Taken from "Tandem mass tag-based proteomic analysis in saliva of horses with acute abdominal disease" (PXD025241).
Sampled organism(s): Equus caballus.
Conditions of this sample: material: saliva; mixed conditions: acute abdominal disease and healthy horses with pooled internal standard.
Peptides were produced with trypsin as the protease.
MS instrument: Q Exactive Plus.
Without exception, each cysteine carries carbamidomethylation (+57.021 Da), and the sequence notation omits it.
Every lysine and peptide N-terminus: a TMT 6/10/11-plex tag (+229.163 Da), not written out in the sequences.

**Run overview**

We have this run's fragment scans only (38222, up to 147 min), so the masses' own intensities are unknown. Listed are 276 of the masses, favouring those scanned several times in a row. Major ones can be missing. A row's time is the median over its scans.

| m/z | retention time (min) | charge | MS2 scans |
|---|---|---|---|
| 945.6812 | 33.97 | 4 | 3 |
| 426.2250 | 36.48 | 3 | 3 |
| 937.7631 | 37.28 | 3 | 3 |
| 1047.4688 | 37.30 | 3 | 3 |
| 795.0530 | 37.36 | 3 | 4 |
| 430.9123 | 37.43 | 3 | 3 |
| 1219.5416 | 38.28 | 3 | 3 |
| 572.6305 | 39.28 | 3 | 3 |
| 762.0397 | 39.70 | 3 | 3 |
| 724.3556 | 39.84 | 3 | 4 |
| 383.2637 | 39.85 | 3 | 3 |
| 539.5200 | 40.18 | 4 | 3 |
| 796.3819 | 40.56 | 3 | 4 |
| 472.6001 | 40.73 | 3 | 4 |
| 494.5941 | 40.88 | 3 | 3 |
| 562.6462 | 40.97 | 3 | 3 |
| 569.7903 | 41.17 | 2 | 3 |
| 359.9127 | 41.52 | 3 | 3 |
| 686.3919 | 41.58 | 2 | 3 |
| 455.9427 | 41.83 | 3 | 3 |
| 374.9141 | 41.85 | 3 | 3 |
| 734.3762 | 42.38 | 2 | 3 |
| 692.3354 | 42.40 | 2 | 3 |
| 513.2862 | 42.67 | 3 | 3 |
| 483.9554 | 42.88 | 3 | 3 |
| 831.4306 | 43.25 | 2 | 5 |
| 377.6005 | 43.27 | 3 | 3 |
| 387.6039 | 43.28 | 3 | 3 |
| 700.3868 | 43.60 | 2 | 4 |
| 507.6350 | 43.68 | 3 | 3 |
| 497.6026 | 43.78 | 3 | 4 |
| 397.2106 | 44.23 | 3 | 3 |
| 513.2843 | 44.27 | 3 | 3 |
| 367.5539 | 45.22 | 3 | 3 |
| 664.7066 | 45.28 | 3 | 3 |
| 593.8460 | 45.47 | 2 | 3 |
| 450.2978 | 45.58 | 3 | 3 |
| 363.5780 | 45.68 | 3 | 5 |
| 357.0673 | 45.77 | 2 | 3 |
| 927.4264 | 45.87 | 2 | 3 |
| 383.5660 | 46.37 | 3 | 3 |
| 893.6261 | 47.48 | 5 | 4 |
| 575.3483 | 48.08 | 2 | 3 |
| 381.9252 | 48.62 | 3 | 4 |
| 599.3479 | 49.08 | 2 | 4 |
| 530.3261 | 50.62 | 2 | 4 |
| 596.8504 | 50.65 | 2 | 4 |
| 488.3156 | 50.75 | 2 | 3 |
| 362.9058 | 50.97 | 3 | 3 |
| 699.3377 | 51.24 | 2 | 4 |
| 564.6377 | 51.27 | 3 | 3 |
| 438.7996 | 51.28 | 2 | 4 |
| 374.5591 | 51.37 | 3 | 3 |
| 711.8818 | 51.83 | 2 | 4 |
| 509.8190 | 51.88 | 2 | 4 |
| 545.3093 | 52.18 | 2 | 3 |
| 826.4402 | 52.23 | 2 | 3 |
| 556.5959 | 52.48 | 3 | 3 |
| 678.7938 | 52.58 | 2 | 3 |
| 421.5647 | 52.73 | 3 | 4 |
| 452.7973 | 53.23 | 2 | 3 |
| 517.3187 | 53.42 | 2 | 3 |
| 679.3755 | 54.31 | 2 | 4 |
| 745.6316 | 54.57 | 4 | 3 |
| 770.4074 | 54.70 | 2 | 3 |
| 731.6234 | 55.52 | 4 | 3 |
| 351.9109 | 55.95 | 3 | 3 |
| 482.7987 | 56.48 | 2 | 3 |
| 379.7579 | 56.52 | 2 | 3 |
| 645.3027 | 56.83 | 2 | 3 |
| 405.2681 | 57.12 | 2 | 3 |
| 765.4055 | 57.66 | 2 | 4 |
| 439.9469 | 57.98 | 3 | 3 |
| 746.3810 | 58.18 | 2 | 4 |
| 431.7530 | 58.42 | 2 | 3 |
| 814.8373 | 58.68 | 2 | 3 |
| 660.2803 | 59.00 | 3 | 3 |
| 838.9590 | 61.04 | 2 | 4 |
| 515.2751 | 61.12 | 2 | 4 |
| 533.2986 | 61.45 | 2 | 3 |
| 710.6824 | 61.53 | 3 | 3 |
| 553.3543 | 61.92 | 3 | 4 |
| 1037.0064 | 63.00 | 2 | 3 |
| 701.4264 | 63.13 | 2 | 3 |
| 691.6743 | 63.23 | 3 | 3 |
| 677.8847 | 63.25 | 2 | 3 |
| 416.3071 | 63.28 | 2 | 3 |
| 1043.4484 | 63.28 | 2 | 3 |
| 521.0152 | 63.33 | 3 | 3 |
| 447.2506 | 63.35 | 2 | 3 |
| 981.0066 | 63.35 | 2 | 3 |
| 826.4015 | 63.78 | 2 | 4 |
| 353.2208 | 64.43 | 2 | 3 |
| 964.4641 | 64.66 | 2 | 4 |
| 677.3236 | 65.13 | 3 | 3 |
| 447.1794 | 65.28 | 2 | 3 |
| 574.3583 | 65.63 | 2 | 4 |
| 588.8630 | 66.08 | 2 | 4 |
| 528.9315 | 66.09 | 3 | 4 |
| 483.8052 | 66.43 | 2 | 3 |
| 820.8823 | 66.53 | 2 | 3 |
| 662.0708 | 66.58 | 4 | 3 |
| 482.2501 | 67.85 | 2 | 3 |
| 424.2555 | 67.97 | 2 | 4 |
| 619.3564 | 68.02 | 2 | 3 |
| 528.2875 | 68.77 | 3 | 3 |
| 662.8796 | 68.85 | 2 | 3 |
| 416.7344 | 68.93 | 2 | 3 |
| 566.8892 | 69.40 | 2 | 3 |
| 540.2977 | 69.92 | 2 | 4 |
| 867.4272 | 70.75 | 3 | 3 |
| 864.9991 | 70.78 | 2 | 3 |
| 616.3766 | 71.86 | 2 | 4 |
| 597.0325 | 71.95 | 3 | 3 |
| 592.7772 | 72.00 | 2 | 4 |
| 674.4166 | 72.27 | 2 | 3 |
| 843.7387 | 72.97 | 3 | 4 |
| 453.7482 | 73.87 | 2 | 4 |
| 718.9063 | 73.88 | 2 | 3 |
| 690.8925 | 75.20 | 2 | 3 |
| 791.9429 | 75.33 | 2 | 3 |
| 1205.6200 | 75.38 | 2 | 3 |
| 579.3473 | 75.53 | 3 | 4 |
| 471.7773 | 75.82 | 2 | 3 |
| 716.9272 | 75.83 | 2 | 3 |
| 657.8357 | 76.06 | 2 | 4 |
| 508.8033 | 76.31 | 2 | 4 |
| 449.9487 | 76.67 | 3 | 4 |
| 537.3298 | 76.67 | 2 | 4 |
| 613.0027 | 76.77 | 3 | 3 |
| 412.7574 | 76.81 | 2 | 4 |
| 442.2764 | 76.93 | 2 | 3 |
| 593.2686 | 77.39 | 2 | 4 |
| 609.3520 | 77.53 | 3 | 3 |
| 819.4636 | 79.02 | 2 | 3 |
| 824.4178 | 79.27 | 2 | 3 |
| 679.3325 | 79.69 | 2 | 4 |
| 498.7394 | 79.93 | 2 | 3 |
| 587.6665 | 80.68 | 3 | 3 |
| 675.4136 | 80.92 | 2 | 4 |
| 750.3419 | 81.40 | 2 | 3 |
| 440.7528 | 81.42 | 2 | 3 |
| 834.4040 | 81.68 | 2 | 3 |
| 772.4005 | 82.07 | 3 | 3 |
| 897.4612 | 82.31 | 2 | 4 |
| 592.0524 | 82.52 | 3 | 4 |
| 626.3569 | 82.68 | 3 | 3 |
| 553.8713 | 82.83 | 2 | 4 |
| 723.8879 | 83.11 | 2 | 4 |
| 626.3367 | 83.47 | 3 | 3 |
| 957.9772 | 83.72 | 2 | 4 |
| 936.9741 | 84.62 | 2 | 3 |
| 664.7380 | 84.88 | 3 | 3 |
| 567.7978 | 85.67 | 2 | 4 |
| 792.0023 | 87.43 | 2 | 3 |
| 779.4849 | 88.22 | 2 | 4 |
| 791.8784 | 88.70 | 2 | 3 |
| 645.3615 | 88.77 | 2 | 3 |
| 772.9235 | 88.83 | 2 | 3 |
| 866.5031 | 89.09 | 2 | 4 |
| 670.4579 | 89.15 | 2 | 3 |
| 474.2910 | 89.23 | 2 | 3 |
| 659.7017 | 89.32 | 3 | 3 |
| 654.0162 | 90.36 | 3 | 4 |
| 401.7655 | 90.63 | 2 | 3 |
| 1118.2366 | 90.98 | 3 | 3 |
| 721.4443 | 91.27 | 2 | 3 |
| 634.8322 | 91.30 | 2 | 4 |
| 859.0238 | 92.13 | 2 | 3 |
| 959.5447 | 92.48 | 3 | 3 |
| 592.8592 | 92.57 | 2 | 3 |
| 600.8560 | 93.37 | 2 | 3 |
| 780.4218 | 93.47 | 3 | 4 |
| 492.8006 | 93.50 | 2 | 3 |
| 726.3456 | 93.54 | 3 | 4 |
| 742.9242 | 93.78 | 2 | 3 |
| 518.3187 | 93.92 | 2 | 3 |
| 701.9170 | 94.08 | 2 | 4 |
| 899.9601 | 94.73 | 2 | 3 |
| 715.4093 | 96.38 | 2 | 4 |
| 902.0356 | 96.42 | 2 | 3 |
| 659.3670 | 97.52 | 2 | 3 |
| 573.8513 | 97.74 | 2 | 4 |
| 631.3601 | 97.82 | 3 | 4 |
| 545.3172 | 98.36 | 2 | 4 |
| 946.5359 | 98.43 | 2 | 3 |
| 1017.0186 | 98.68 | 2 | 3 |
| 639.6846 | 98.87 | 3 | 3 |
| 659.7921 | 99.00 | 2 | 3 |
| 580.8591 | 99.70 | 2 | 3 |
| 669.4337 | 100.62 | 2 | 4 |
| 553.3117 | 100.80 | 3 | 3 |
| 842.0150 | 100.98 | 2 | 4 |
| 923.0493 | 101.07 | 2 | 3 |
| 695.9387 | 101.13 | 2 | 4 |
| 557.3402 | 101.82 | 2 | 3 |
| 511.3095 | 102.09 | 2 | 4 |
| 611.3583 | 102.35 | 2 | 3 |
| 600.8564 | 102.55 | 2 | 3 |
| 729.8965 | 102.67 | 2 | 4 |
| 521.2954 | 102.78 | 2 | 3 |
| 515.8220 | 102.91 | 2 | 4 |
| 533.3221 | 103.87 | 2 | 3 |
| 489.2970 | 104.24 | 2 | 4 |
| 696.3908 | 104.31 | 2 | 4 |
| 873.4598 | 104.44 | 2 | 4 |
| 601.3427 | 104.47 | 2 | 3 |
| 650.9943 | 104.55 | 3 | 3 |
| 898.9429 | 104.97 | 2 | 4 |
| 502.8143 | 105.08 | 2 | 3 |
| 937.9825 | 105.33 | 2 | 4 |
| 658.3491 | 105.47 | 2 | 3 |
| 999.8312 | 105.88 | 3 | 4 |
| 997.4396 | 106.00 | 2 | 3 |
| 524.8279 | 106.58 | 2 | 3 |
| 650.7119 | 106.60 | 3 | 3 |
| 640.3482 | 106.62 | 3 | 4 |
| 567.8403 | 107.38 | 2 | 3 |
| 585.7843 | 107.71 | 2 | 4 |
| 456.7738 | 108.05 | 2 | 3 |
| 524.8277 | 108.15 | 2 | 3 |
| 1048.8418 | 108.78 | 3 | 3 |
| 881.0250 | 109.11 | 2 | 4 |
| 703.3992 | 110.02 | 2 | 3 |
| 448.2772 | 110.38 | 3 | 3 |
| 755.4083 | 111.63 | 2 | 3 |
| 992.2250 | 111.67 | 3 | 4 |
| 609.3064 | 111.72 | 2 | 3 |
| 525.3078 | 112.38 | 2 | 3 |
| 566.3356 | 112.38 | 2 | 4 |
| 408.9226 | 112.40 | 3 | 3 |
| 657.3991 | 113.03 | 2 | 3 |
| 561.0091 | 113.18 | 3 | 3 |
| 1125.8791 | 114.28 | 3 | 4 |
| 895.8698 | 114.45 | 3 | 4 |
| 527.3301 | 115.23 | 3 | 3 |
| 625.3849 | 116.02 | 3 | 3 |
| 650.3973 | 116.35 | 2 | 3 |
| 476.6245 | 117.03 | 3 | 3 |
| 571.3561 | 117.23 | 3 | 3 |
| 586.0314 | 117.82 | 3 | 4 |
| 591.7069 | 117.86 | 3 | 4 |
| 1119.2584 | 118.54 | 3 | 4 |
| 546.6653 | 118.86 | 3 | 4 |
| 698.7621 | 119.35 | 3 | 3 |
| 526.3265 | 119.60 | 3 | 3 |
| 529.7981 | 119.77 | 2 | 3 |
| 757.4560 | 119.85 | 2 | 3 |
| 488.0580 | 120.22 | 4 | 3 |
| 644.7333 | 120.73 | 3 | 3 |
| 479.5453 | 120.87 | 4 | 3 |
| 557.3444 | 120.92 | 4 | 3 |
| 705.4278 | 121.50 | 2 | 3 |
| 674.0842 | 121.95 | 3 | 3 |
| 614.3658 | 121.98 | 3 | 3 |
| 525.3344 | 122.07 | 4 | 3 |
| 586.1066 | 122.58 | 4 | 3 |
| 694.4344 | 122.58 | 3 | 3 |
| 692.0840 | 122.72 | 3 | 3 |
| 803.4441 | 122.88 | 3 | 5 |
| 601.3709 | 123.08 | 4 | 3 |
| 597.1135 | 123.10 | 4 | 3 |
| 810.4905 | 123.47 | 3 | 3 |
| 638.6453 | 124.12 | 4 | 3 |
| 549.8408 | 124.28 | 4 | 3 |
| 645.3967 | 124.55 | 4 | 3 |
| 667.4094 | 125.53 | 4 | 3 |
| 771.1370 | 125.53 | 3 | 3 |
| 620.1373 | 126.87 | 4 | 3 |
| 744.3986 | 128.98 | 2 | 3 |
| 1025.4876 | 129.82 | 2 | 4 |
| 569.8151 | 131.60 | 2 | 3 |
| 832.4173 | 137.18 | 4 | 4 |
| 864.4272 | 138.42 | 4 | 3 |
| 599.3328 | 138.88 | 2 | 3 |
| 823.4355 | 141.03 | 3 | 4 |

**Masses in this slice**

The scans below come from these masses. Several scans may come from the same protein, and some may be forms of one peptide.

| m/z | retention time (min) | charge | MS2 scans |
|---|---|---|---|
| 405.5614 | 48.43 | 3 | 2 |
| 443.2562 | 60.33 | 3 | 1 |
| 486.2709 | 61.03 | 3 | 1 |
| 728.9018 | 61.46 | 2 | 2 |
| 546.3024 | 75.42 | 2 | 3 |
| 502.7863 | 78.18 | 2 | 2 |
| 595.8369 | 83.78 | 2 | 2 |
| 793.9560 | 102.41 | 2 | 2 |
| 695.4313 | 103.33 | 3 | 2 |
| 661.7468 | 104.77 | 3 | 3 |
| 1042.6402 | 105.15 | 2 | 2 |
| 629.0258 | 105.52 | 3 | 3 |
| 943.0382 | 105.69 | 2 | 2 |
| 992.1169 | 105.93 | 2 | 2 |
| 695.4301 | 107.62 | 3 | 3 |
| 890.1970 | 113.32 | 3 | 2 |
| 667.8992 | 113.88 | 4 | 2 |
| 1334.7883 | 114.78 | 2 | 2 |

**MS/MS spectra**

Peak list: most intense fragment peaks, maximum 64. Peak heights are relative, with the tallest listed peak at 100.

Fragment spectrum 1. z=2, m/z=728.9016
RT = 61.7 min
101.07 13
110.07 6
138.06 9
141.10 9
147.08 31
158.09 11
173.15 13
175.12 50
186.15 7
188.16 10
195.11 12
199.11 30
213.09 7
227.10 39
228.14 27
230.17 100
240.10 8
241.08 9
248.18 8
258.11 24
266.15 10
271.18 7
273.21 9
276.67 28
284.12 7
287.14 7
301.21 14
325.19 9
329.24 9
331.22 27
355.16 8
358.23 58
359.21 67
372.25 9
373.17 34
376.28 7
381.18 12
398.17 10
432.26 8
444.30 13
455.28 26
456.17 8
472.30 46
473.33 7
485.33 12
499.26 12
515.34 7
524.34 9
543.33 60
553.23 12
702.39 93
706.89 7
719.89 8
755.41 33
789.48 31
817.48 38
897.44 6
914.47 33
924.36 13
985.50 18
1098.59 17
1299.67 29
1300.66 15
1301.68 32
First choice: ELAPDGQGATLR
Match probability: 0.85
Labelled peaks:
101.07  immonium Q
158.09  y1-NH3
175.12  y1
230.17  tag ion
271.18  y2-NH3
284.12  int APD
331.22  a1
359.21  b1
398.17  int PDGQ
444.30  a2
472.30  b2
515.34  a3
543.33  b3
702.39  y7
719.89  parent-H2O++
755.41  b5
897.44  y9-NH3
914.47  y9
985.50  y10
1098.59  y11

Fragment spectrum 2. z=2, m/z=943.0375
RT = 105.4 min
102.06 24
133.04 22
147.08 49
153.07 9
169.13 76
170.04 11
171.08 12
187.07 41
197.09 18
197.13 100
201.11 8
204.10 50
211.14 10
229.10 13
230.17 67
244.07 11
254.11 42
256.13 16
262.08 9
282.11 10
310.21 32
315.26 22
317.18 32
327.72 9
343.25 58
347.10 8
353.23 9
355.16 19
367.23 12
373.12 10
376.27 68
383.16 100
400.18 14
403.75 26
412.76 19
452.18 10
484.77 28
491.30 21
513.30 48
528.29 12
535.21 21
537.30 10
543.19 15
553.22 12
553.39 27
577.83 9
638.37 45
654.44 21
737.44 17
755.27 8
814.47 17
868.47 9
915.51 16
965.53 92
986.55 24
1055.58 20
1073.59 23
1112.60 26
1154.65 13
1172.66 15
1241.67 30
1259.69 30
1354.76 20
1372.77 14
First choice: IPITCTASVSLPVIGQ
Match probability: 0.99
Labelled peaks:
133.04  immonium C(cam)
147.08  y1
187.07  y2-NH3
204.10  y2
230.17  tag ion
310.21  int LPV
315.26  a1
317.18  y3
343.25  b1
367.23  int PVIG
513.30  y5
553.39  b3
654.44  b4
814.47  b5
915.51  b6
986.55  b7
1055.58  b8-H2O
1073.59  b8
1154.65  b9-H2O
1172.66  b9
1241.67  b10-H2O
1259.69  b10
1354.76  b11-H2O
1372.77  b11

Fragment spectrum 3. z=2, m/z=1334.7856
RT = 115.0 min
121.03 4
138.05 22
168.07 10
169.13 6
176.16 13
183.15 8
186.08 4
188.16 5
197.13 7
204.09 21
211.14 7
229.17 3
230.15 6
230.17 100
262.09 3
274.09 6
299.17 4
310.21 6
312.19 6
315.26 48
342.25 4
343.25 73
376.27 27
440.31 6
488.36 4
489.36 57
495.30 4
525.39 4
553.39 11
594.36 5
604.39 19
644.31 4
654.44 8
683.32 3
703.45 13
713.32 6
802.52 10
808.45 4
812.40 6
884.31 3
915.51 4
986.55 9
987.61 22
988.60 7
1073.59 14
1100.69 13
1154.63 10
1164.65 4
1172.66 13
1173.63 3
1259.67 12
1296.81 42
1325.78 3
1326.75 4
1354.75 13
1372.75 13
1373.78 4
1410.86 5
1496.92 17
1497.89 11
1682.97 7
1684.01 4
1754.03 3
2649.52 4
Relative to scan 2, the neutral mass is about 783.50 Da heavier. Shared peaks include that scan's b3, b4, b6, b7, b8, b9, b10 and b11. Shifted by that mass: that scan's y2 to 987.61 (y7 here), y3 to 1100.69 (y8 here), y5 to 1296.81 (y10 here).
First choice: IPITCTASVSLPVIGQVVDLK
Match probability: 0.99
Labelled peaks:
169.13  int PV-CO
183.15  int PI-CO
197.13  int PV
211.14  int PI
230.17  tag ion
262.09  int TC
299.17  int IGQ
310.21  int LPV
312.19  int PIT
315.26  a1
343.25  b1
376.27  y1
440.31  b2
489.36  y2
495.30  int PVIGQ
525.39  a3
553.39  b3
594.36  int PVIGQV
604.39  y3
644.31  int PITCTA
654.44  b4
703.45  y4
802.52  y5
915.51  b6
986.55  b7
987.61  y7
1073.59  b8
1100.69  y8
1154.63  b9-H2O
1172.66  b9
1259.67  b10
1296.81  y10
1325.78  parent-H2O++
1354.75  b11-H2O
1372.75  b11
1496.92  y12
1754.03  y15

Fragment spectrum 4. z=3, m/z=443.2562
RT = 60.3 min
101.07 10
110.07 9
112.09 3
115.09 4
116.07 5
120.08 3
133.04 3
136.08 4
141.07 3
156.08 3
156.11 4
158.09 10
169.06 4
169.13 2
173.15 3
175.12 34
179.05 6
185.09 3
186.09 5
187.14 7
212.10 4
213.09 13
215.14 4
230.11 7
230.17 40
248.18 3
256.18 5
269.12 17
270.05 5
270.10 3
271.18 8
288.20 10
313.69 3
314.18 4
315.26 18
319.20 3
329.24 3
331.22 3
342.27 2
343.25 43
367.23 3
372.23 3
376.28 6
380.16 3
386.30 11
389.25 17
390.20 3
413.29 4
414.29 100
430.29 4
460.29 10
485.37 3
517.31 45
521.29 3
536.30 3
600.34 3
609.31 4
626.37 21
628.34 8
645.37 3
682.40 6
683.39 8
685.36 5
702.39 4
Compared with scan 1, the neutral mass is about 129.04 Da lighter. Recurring here: that scan's y1 and y7. Moved by the same mass: scan 1's b2 to 343.25 (b1 here), b3 to 414.29 (b2 here), b5 to 626.37 (b4 here).
First choice: LAPDGQGATLR
Match probability: 0.99
Labelled peaks:
101.07  immonium Q
112.09  immonium R-NH3
158.09  y1-NH3
175.12  y1
185.09  int PD-CO
186.09  int GQ
187.14  int TL-CO
212.10  int GAT-H2O
213.09  int PD
215.14  int TL
230.11  int GAT
230.17  tag ion
271.18  y2-NH3
288.20  y2
314.18  y6-H2O++
315.26  a1
343.25  b1
372.23  y3-NH3
386.30  a2
389.25  y3
414.29  b2
460.29  y4
517.31  y5
626.37  b4
628.34  y6-NH3
645.37  y6
683.39  b5
685.36  y7-NH3
702.39  y7

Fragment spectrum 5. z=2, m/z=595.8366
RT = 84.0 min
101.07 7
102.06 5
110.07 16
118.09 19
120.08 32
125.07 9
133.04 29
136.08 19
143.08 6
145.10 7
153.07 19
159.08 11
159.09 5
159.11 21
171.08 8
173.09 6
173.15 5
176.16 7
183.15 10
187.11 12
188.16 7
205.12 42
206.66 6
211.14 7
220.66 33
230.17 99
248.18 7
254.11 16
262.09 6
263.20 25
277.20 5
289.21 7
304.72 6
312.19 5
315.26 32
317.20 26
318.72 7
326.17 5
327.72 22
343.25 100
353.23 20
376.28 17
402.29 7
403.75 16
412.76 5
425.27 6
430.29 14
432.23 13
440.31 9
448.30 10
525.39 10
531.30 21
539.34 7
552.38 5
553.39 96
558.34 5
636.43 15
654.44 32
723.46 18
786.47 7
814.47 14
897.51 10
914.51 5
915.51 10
Compared with scan 2, the neutral mass is about 694.40 Da lighter. The peaks in common include that scan's b1, b3, b4, b5 and b6.
First choice: IPITCTASV
Match probability: 0.99
Labelled peaks:
118.09  y1
133.04  immonium C(cam)
187.11  y2-H2O
205.12  y2
230.17  tag ion
312.19  int PIT
315.26  a1
343.25  b1
440.31  b2
525.39  a3
553.39  b3
636.43  b4-H2O
654.44  b4
786.47  a5
814.47  b5
897.51  b6-H2O
915.51  b6

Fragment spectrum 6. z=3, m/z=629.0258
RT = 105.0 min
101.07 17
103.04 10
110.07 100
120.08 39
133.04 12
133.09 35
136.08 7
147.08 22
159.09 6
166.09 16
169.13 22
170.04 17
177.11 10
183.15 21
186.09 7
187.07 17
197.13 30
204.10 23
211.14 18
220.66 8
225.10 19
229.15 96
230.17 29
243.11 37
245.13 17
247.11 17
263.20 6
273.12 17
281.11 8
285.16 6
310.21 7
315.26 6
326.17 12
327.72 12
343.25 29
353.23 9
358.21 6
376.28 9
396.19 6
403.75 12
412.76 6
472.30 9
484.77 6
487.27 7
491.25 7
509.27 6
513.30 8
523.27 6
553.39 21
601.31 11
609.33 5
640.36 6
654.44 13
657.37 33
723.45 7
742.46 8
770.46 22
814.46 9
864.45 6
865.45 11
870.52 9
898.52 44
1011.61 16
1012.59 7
The same neutral mass as scan 2, in a different charge state and at about the same time. Shared peaks include that scan's b1, b3, b4, b5, y1, y2 and y5.
First choice: IPITCTASVSLPVIGQ
Match probability: 0.85
Labelled peaks:
101.07  immonium Q
133.04  immonium C(cam)
147.08  y1
186.09  y2-H2O
187.07  y2-NH3
204.10  y2
230.17  tag ion
315.26  a1
343.25  b1
513.30  y5
553.39  b3
654.44  b4
814.46  b5

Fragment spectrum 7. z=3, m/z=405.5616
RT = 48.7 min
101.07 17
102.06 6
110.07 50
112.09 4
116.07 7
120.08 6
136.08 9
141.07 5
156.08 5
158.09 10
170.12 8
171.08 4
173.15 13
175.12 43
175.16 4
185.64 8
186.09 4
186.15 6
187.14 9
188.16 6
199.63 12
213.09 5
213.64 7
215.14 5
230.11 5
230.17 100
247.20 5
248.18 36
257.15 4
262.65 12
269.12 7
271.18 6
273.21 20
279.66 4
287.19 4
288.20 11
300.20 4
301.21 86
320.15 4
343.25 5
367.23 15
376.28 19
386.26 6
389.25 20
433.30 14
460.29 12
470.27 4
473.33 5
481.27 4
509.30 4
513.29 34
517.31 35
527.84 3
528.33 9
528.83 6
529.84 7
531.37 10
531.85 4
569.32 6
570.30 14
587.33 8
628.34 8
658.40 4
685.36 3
Relative to scan 4, the neutral mass is about 113.08 Da lighter. The peaks in common include scan 4's y1, y2, y3, y4 and y5. Shifted by that mass: scan 4's b2 to 301.21 (b1 here), b4 to 513.29 (b3 here), b5 to 570.30 (b4 here).
First choice: APDGQGATLR
Match probability: 0.99
Labelled peaks:
101.07  immonium Q
112.09  immonium R-NH3
158.09  y1-NH3
175.12  y1
230.11  int GAT
230.17  tag ion
271.18  y2-NH3
273.21  a1
288.20  y2
301.21  b1
389.25  y3
460.29  y4
513.29  b3
517.31  y5
570.30  b4
628.34  y6-NH3
685.36  y7-NH3

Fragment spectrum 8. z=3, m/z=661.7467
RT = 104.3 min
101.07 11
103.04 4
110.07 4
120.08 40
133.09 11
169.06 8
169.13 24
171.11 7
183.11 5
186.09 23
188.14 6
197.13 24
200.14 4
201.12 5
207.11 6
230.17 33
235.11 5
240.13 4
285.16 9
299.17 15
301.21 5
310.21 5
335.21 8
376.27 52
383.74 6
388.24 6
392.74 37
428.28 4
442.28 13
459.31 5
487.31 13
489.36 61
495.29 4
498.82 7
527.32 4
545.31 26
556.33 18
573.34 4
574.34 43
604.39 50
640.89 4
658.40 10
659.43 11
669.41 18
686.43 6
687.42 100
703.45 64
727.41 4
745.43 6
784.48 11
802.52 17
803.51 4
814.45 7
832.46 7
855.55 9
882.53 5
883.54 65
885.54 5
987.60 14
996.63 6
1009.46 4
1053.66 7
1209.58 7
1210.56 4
Compared with scan 3, this peptide measures about 685.34 Da lighter. Shared peaks include scan 3's y1, y2, y3, y4, y5 and y7. Shifted by that mass: that scan's b7 to 301.21 (b1 here), b10 to 574.34 (b4 here), b11 to 687.42 (b5 here).
First choice: ASVSLPVIGQVVDLK
Match probability: 0.99
Labelled peaks:
101.07  immonium Q
169.13  int PV-CO
171.11  int IG
183.11  int SL-H2O
186.09  int GQ
197.13  int PV
201.12  int SL
230.17  tag ion
285.16  int GQV
299.17  int IGQ
301.21  b1
310.21  int LPV
376.27  y1
388.24  b2
459.31  a3
487.31  b3
489.36  y2
495.29  int PVIGQ
556.33  b4-H2O
574.34  b4
604.39  y3
659.43  a5
669.41  b5-H2O
686.43  y4-NH3
687.42  b5
703.45  y4
784.48  b6
802.52  y5
855.55  a7
883.54  b7
987.60  y7
996.63  b8
1053.66  b9

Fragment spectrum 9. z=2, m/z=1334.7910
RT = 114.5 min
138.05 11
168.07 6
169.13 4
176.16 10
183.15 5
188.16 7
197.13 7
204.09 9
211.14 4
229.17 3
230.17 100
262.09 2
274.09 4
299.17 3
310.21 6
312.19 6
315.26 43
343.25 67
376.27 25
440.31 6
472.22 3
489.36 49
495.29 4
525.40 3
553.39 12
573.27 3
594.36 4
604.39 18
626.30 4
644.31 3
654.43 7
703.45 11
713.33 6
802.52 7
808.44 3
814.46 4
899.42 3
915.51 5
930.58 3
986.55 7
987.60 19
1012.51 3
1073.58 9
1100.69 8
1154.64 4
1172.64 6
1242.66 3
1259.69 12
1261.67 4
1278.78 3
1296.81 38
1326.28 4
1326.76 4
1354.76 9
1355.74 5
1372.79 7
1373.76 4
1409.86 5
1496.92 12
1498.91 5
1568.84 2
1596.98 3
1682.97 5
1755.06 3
The same precursor as scan 3. Shared peaks include scan 3's y2, y3, y4, y5, y7, y8, y10 and y12.
First choice: IPITCTASVSLPVIGQVVDLK
Match probability: 0.99
Labelled peaks:
169.13  int PV-CO
183.15  int PI-CO
197.13  int PV
211.14  int PI
230.17  tag ion
262.09  int TC
299.17  int IGQ
310.21  int LPV
312.19  int PIT
315.26  a1
343.25  b1
376.27  y1
440.31  b2
472.22  int PITC
489.36  y2
495.29  int PVIGQ
525.40  a3
553.39  b3
573.27  int PITCT
594.36  int PVIGQV
604.39  y3
644.31  int PITCTA
654.43  b4
703.45  y4
802.52  y5
814.46  b5
915.51  b6
930.58  y6
986.55  b7
987.60  y7
1073.58  b8
1100.69  y8
1154.64  b9-H2O
1172.64  b9
1259.69  b10
1278.78  y10-H2O
1296.81  y10
1326.28  parent-NH3++
1354.76  b11-H2O
1372.79  b11
1496.92  y12

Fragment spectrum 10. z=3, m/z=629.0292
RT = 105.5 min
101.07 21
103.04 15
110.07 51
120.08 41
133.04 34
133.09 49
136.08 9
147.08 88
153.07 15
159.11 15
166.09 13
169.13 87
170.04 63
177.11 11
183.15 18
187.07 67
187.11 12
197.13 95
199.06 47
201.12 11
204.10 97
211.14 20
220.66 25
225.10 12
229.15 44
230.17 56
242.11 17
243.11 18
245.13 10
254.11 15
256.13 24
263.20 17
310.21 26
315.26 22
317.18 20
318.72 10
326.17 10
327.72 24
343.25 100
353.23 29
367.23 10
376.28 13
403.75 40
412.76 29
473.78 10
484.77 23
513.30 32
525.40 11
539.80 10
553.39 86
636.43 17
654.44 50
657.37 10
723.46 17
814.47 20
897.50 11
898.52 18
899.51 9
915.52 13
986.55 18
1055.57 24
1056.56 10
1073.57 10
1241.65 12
Same neutral mass as scan 2, at another charge and at about the same time. The peaks in common include that scan's b4, b5, b6, b7, y1, y2, y3 and y5.
First choice: IPITCTASVSLPVIGQ
Match probability: 0.99
Labelled peaks:
101.07  immonium Q
133.04  immonium C(cam)
147.08  y1
187.07  y2-NH3
204.10  y2
230.17  tag ion
310.21  int LPV
315.26  a1
317.18  y3
343.25  b1
367.23  int PVIG
513.30  y5
525.40  a3
553.39  b3
636.43  b4-H2O
654.44  b4
814.47  b5
915.52  b6
986.55  b7
1055.57  b8-H2O

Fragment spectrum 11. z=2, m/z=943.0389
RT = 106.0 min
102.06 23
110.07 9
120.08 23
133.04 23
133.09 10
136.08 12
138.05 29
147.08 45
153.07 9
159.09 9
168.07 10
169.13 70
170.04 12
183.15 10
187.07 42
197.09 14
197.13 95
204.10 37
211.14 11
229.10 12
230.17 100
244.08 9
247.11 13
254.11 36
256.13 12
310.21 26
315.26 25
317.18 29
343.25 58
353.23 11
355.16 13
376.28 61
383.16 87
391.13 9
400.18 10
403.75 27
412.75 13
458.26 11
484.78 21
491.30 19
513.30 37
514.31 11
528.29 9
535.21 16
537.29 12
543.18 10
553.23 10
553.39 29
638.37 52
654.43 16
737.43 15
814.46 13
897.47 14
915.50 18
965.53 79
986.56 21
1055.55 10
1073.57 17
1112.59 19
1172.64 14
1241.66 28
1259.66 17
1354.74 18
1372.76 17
Same neutral mass as scan 10, in a different charge state and at about the same time. Recurring here: scan 10's b4, b5, b6, b7, y1, y2, y3 and y5.
First choice: IPITCTASVSLPVIGQ
Match probability: 0.99
Labelled peaks:
133.04  immonium C(cam)
147.08  y1
187.07  y2-NH3
204.10  y2
230.17  tag ion
310.21  int LPV
315.26  a1
317.18  y3
343.25  b1
513.30  y5
553.39  b3
654.43  b4
814.46  b5
915.50  b6
986.56  b7
1055.55  b8-H2O
1073.57  b8
1172.64  b9
1241.66  b10-H2O
1259.66  b10
1354.74  b11-H2O
1372.76  b11

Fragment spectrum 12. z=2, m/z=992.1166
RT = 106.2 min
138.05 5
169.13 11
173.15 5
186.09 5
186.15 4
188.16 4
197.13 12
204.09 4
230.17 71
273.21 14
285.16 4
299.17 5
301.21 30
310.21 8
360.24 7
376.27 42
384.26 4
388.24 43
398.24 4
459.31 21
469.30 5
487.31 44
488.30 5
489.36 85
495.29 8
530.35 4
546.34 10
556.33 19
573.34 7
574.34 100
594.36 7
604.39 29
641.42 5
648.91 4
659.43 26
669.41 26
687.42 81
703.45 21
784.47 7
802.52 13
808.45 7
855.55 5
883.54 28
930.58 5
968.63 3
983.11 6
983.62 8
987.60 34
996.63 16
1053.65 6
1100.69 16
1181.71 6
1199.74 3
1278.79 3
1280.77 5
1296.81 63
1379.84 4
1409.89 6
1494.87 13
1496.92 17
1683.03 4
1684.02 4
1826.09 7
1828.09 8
The same neutral mass as scan 8, at another charge, but 2 min later. Recurring here: scan 8's b8, b9, y1, y2, y3, y4, y5 and y7.
First choice: ASVSLPVIGQVVDLK
Match probability: 0.99
Labelled peaks:
169.13  int PV-CO
186.09  int GQ
197.13  int PV
230.17  tag ion
273.21  a1
285.16  int GQV
299.17  int IGQ
301.21  b1
310.21  int LPV
360.24  a2
376.27  y1
388.24  b2
398.24  int VIGQ
459.31  a3
469.30  b3-H2O
487.31  b3
489.36  y2
495.29  int PVIGQ
546.34  a4
556.33  b4-H2O
574.34  b4
594.36  int PVIGQV
604.39  y3
648.91  y10++
659.43  a5
669.41  b5-H2O
687.42  b5
703.45  y4
784.47  b6
802.52  y5
855.55  a7
883.54  b7
930.58  y6
968.63  a8
983.11  parent-H2O++
983.62  parent-H2O++ M+1
987.60  y7
996.63  b8
1053.65  b9
1100.69  y8
1181.71  b10
1278.79  y10-H2O
1280.77  b11
1296.81  y10
1379.84  b12
1409.89  y11
1494.87  b13
1496.92  y12
1683.03  y14
1684.02  y14 M+1

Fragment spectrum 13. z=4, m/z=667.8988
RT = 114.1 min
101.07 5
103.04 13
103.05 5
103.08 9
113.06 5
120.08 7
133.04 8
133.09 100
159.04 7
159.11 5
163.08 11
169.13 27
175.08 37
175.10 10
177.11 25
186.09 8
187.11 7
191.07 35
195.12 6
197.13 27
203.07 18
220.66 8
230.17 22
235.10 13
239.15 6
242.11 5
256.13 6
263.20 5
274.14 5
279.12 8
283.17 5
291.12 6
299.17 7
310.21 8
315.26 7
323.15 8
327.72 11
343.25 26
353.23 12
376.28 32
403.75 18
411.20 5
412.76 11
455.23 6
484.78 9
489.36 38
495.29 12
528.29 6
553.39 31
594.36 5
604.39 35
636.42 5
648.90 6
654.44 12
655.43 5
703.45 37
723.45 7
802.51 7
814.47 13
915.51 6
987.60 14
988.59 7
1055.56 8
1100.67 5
The same neutral mass as scan 9, in a different charge state and at about the same time. Shared peaks include that scan's b4, b5, b6, y1, y2, y3, y4 and y7.
First choice: IPITCTASVSLPVIGQVVDLK
Match probability: 0.99
Labelled peaks:
101.07  immonium Q
133.04  immonium C(cam)
230.17  tag ion
256.13  int SVS-H2O
274.14  int SVS
299.17  int IGQ
310.21  int LPV
315.26  a1
343.25  b1
376.28  y1
489.36  y2
495.29  int PVIGQ
553.39  b3
594.36  int PVIGQV
604.39  y3
636.42  b4-H2O
648.90  y10++
654.44  b4
703.45  y4
814.47  b5
915.51  b6
987.60  y7
1055.56  b8-H2O

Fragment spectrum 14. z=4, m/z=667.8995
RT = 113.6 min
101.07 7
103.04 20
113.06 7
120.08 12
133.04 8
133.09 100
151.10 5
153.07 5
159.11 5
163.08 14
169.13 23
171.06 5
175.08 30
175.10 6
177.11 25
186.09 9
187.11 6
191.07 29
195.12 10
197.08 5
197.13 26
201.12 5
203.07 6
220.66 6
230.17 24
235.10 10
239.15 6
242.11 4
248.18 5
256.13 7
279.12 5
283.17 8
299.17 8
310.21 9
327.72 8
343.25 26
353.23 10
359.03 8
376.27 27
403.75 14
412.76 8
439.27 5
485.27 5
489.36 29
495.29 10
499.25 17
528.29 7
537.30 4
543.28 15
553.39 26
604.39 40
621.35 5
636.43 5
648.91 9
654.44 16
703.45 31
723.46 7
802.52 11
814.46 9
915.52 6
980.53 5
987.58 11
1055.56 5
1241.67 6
Same neutral mass as scan 9, in a different charge state. The peaks in common include scan 9's b4, b5, b6, y1, y2, y3, y4 and y5.
First choice: IPITCTASVSLPVIGQVVDLK
Match probability: 0.99
Labelled peaks:
101.07  immonium Q
133.04  immonium C(cam)
230.17  tag ion
299.17  int IGQ
310.21  int LPV
343.25  b1
376.27  y1
489.36  y2
495.29  int PVIGQ
553.39  b3
604.39  y3
636.43  b4-H2O
648.91  y10++
654.44  b4
703.45  y4
802.52  y5
814.46  b5
915.52  b6
1241.67  b10-H2O

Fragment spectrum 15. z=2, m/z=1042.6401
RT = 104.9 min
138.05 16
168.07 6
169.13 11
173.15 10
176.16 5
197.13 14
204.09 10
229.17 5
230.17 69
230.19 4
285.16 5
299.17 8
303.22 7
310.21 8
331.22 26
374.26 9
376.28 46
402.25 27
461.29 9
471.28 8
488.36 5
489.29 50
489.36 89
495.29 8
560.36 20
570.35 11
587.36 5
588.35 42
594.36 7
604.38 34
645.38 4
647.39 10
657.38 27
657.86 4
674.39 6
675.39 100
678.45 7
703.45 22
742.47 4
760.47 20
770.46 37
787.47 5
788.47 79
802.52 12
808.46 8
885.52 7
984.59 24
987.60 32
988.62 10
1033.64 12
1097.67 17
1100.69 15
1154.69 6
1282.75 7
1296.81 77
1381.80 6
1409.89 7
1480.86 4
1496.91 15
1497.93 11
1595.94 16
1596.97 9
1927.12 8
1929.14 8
Relative to scan 12, the neutral mass is about 101.05 Da heavier. The peaks in common include scan 12's y3, y4, y5, y7, y8, y10, y11 and y12. Moved by the same mass: that scan's b1 to 402.25 (b2 here), b2 to 489.29 (b3 here), b3 to 588.35 (b4 here), b4 to 675.39 (b5 here), b5 to 788.47 (b6 here).
First choice: TASVSLPVIGQVVDLK
Match probability: 0.99
Labelled peaks:
169.13  int PV-CO
197.13  int PV
230.17  tag ion
285.16  int GQV
299.17  int IGQ
303.22  a1
310.21  int LPV
331.22  b1
374.26  a2
376.28  y1
402.25  b2
461.29  a3
471.28  b3-H2O
489.29  b3
489.36  y2
495.29  int PVIGQ
560.36  a4
570.35  b4-H2O
587.36  y3-NH3
588.35  b4
594.36  int PVIGQV
604.38  y3
647.39  a5
657.38  b5-H2O
675.39  b5
703.45  y4
760.47  a6
770.46  b6-H2O
788.47  b6
802.52  y5
885.52  b7
984.59  b8
987.60  y7
1033.64  parent-H2O++
1097.67  b9
1100.69  y8
1154.69  b10
1282.75  b11
1296.81  y10
1409.89  y11
1496.91  y12

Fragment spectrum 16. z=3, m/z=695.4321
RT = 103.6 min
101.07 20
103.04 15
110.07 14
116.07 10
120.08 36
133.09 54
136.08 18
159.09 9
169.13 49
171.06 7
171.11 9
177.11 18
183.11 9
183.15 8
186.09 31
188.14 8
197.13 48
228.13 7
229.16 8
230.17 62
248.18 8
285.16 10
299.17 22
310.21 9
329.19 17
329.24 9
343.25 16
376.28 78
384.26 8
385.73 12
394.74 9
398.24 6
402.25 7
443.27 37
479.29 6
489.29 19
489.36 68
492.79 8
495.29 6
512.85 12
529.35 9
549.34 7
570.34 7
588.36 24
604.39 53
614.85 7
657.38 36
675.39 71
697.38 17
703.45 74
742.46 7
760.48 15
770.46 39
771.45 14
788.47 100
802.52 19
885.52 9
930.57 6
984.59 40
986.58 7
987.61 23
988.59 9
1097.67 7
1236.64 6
The same neutral mass as scan 15, at another charge. Recurring here: scan 15's b8, b9, y1, y2, y3, y4, y5 and y7.
First choice: TASVSLPVIGQVVDLK
Match probability: 0.99
Labelled peaks:
101.07  immonium Q
169.13  int PV-CO
171.11  int IG
186.09  int GQ
197.13  int PV
228.13  int QV
230.17  tag ion
285.16  int GQV
299.17  int IGQ
310.21  int LPV
376.28  y1
398.24  int VIGQ
402.25  b2
489.29  b3
489.36  y2
495.29  int PVIGQ
570.34  b4-H2O
588.36  b4
604.39  y3
657.38  b5-H2O
675.39  b5
703.45  y4
760.48  a6
770.46  b6-H2O
788.47  b6
802.52  y5
885.52  b7
984.59  b8
987.61  y7
1097.67  b9

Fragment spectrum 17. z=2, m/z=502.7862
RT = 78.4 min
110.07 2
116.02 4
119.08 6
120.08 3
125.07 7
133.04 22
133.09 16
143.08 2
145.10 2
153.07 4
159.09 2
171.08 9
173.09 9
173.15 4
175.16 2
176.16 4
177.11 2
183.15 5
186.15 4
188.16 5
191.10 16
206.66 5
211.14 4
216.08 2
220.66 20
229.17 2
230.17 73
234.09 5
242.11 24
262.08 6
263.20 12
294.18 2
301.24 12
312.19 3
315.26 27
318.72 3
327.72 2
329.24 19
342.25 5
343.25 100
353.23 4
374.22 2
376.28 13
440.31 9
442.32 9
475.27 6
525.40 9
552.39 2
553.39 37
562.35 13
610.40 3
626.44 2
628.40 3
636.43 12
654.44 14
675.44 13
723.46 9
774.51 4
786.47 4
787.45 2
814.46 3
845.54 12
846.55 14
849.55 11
Compared with scan 5, the neutral mass is about 186.10 Da lighter. The peaks in common include that scan's b1, b2, b3, b4 and b5.
First choice: IPITCTA
Match probability: 0.95
Labelled peaks:
133.04  immonium C(cam)
173.09  y2-H2O
191.10  y2
230.17  tag ion
294.18  int PIT-H2O
312.19  int PIT
315.26  a1
343.25  b1
440.31  b2
525.40  a3
553.39  b3
626.44  a4
636.43  b4-H2O
654.44  b4
786.47  a5
814.46  b5

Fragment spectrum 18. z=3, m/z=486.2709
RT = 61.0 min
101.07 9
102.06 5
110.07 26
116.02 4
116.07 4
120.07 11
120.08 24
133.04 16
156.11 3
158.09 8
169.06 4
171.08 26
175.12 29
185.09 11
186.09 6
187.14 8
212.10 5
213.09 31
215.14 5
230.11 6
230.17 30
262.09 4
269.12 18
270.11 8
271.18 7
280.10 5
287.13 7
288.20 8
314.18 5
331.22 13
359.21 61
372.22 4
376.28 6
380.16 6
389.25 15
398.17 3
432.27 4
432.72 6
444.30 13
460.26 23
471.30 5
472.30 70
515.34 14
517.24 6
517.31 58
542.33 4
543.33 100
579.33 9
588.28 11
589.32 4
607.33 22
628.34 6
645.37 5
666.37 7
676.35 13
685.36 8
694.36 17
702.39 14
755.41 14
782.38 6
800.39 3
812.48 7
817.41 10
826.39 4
The same neutral mass as scan 1, at another charge. The peaks in common include that scan's b1, b2, b3, b5, y1 and y7.
First choice: ELAPDGQGATLR
Match probability: 0.99
Labelled peaks:
101.07  immonium Q
102.06  immonium E
158.09  y1-NH3
175.12  y1
185.09  int PD-CO
186.09  int GQ
187.14  int TL-CO
212.10  int GAT-H2O
213.09  int PD
215.14  int TL
230.11  int GAT
230.17  tag ion
270.11  int PDG
271.18  y2-NH3
288.20  y2
314.18  y6-H2O++
331.22  a1
359.21  b1
372.22  y3-NH3
389.25  y3
398.17  int PDGQ
444.30  a2
472.30  b2
515.34  a3
517.31  y5
543.33  b3
628.34  y6-NH3
645.37  y6
685.36  y7-NH3
702.39  y7
755.41  b5
800.39  y8-NH3
817.41  y8

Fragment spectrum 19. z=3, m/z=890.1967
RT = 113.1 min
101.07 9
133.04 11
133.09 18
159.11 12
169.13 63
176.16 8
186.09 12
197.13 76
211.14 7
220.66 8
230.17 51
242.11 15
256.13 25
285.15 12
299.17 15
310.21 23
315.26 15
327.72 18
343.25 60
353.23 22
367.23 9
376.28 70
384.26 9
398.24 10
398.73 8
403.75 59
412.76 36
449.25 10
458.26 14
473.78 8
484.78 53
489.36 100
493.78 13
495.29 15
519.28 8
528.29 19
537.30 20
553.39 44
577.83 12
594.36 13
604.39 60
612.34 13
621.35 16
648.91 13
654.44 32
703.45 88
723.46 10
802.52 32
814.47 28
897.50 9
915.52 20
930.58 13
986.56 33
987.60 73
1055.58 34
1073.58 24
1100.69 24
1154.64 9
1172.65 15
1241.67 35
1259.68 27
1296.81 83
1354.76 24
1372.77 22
Same neutral mass as scan 14, in a different charge state. The peaks in common include scan 14's b5, b6, y1, y2, y3, y4, y5 and y10++.
First choice: IPITCTASVSLPVIGQVVDLK
Match probability: 0.99
Labelled peaks:
101.07  immonium Q
133.04  immonium C(cam)
169.13  int PV-CO
186.09  int GQ
197.13  int PV
211.14  int PI
230.17  tag ion
285.15  int GQV
299.17  int IGQ
310.21  int LPV
315.26  a1
343.25  b1
367.23  int PVIG
376.28  y1
398.24  int VIGQ
489.36  y2
495.29  int PVIGQ
553.39  b3
594.36  int PVIGQV
604.39  y3
648.91  y10++
654.44  b4
703.45  y4
802.52  y5
814.47  b5
897.50  b6-H2O
915.52  b6
930.58  y6
986.56  b7
987.60  y7
1055.58  b8-H2O
1073.58  b8
1100.69  y8
1154.64  b9-H2O
1172.65  b9
1241.67  b10-H2O
1259.68  b10
1296.81  y10
1354.76  b11-H2O
1372.77  b11

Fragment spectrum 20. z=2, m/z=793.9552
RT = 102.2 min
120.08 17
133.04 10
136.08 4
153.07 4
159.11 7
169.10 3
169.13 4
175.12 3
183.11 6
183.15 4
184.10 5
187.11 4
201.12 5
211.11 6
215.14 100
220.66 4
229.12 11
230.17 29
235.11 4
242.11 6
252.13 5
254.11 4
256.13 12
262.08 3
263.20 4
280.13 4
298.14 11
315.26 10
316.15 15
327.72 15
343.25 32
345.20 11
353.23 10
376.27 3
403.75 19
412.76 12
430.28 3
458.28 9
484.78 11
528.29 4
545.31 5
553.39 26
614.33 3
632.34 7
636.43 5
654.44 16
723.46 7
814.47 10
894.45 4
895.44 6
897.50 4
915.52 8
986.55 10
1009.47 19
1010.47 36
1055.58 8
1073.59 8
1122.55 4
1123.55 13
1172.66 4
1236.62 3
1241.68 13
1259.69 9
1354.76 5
Relative to scan 6, this peptide measures about 298.16 Da lighter. Recurring here: that scan's b1, b3, b4 and b5. Moved by the same mass: scan 6's y5 to 215.14 (y2 here).
First choice: IPITCTASVSLPV
Match probability: 0.99
Labelled peaks:
133.04  immonium C(cam)
159.11  int SV-CO
169.10  int SV-H2O
183.11  int SL-H2O
187.11  int SV
201.12  int SL
215.14  y2
230.17  tag ion
262.08  int TC
315.26  a1
343.25  b1
553.39  b3
636.43  b4-H2O
654.44  b4
814.47  b5
897.50  b6-H2O
915.52  b6
986.55  b7
1055.58  b8-H2O
1073.59  b8
1172.66  b9
1241.68  b10-H2O
1259.69  b10
1354.76  b11-H2O

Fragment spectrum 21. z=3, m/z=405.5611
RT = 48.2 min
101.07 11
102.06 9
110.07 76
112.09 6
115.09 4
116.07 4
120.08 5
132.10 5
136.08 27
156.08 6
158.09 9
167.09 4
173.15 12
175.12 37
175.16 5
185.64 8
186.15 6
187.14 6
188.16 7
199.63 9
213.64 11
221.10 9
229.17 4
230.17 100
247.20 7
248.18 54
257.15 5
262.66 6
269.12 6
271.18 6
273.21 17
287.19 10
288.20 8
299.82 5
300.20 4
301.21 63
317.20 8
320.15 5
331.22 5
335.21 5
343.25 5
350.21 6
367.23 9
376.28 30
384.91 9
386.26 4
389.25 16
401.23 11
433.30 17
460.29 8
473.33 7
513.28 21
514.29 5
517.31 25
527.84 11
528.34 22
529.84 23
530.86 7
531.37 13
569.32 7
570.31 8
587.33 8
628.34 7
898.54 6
The same precursor as scan 7. The peaks in common include scan 7's b1, b3, b4, y1, y2, y3, y4 and y5.
First choice: APDGQGATLR
Match probability: 0.99
Labelled peaks:
101.07  immonium Q
112.09  immonium R-NH3
158.09  y1-NH3
175.12  y1
230.17  tag ion
271.18  y2-NH3
273.21  a1
288.20  y2
301.21  b1
389.25  y3
460.29  y4
513.28  b3
517.31  y5
570.31  b4
628.34  y6-NH3

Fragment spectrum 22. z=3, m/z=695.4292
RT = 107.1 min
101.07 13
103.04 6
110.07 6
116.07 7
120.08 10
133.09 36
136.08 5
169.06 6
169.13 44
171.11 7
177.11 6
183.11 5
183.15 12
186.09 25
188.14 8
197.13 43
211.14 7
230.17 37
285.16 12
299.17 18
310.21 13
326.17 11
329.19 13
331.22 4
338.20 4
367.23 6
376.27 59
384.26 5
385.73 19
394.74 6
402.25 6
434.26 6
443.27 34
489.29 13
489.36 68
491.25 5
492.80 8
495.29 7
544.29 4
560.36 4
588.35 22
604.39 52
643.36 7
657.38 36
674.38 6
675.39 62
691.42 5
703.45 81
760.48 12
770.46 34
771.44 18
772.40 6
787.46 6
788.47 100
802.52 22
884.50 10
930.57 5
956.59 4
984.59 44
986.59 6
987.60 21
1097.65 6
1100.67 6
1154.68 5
The same neutral mass as scan 15, at another charge, but 2 min later. Recurring here: that scan's b6, b8, y1, y2, y3, y4, y5 and y7.
First choice: TASVSLPVIGQVVDLK
Match probability: 0.99
Labelled peaks:
101.07  immonium Q
169.13  int PV-CO
171.11  int IG
183.15  int LP-CO
186.09  int GQ
197.13  int PV
211.14  int LP
230.17  tag ion
285.16  int GQV
299.17  int IGQ
310.21  int LPV
331.22  b1
367.23  int PVIG
376.27  y1
402.25  b2
489.29  b3
489.36  y2
495.29  int PVIGQ
560.36  a4
588.35  b4
604.39  y3
657.38  b5-H2O
675.39  b5
703.45  y4
760.48  a6
770.46  b6-H2O
788.47  b6
802.52  y5
930.57  y6
956.59  a8
984.59  b8
987.60  y7

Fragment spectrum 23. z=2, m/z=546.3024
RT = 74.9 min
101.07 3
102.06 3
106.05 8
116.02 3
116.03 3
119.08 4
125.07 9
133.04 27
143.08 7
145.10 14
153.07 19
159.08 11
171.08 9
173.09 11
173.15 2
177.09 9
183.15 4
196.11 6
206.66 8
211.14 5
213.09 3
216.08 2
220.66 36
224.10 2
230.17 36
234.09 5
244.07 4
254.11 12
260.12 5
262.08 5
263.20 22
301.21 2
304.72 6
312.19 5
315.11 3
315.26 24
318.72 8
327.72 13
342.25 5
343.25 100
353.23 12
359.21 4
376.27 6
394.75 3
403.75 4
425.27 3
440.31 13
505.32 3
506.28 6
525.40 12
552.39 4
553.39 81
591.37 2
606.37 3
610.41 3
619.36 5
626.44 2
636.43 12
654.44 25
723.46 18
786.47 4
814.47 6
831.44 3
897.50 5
Compared with scan 17, the neutral mass is about 87.03 Da heavier. The peaks in common include scan 17's b1, b2, b3, b4 and b5.
First choice: IPITCTAS
Match probability: 0.99
Labelled peaks:
106.05  y1
133.04  immonium C(cam)
145.10  int TA-CO
159.08  y2-H2O
173.09  int TA
177.09  y2
183.15  int PI-CO
211.14  int PI
230.17  tag ion
234.09  int TC-CO
244.07  int TC-H2O
260.12  y3-H2O
262.08  int TC
312.19  int PIT
315.26  a1
343.25  b1
440.31  b2
525.40  a3
553.39  b3
626.44  a4
636.43  b4-H2O
654.44  b4
786.47  a5
814.47  b5
897.50  b6-H2O

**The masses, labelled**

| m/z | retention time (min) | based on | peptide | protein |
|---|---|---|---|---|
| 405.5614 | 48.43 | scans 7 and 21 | APDGQGATLR | Parotid secretory protein (Q0PMN3) |
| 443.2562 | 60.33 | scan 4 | LAPDGQGATLR | Parotid secretory protein (Q0PMN3) |
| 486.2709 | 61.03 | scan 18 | ELAPDGQGATLR | Parotid secretory protein (Q0PMN3) |
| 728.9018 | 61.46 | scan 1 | ELAPDGQGATLR | Parotid secretory protein (Q0PMN3) |
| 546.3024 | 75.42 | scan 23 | IPITCTAS | Parotid secretory protein (Q0PMN3) |
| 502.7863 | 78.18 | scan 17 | IPITCTA | Parotid secretory protein (Q0PMN3) |
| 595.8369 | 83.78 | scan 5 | IPITCTASV | Parotid secretory protein (Q0PMN3) |
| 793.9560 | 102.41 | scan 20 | IPITCTASVSLPV | Parotid secretory protein (Q0PMN3) |
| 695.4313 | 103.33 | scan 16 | TASVSLPVIGQVVDLK | Parotid secretory protein (Q0PMN3) |
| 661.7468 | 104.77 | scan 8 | ASVSLPVIGQVVDLK | Parotid secretory protein (Q0PMN3) |
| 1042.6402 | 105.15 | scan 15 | TASVSLPVIGQVVDLK | Parotid secretory protein (Q0PMN3) |
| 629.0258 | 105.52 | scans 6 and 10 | IPITCTASVSLPVIGQ | Parotid secretory protein (Q0PMN3) |
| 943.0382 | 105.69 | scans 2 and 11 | IPITCTASVSLPVIGQ | Parotid secretory protein (Q0PMN3) |
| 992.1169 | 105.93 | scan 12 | ASVSLPVIGQVVDLK | Parotid secretory protein (Q0PMN3) |
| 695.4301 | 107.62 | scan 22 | TASVSLPVIGQVVDLK | Parotid secretory protein (Q0PMN3) |
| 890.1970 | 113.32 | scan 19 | IPITCTASVSLPVIGQVVDLK | Parotid secretory protein (Q0PMN3) |
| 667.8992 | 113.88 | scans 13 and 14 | IPITCTASVSLPVIGQVVDLK | Parotid secretory protein (Q0PMN3) |
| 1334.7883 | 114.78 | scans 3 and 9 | IPITCTASVSLPVIGQVVDLK | Parotid secretory protein (Q0PMN3) |

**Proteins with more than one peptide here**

- Scans 1, 2, 3, 4, 5, 6, 7, 8, 9, 10, 11, 12, 13, 14, 15, 16, 17, 18, 19, 20, 21, 22 and 23: 11 peptides of Parotid secretory protein (Q0PMN3). These scans cover residues 115-147 of its 249 residues.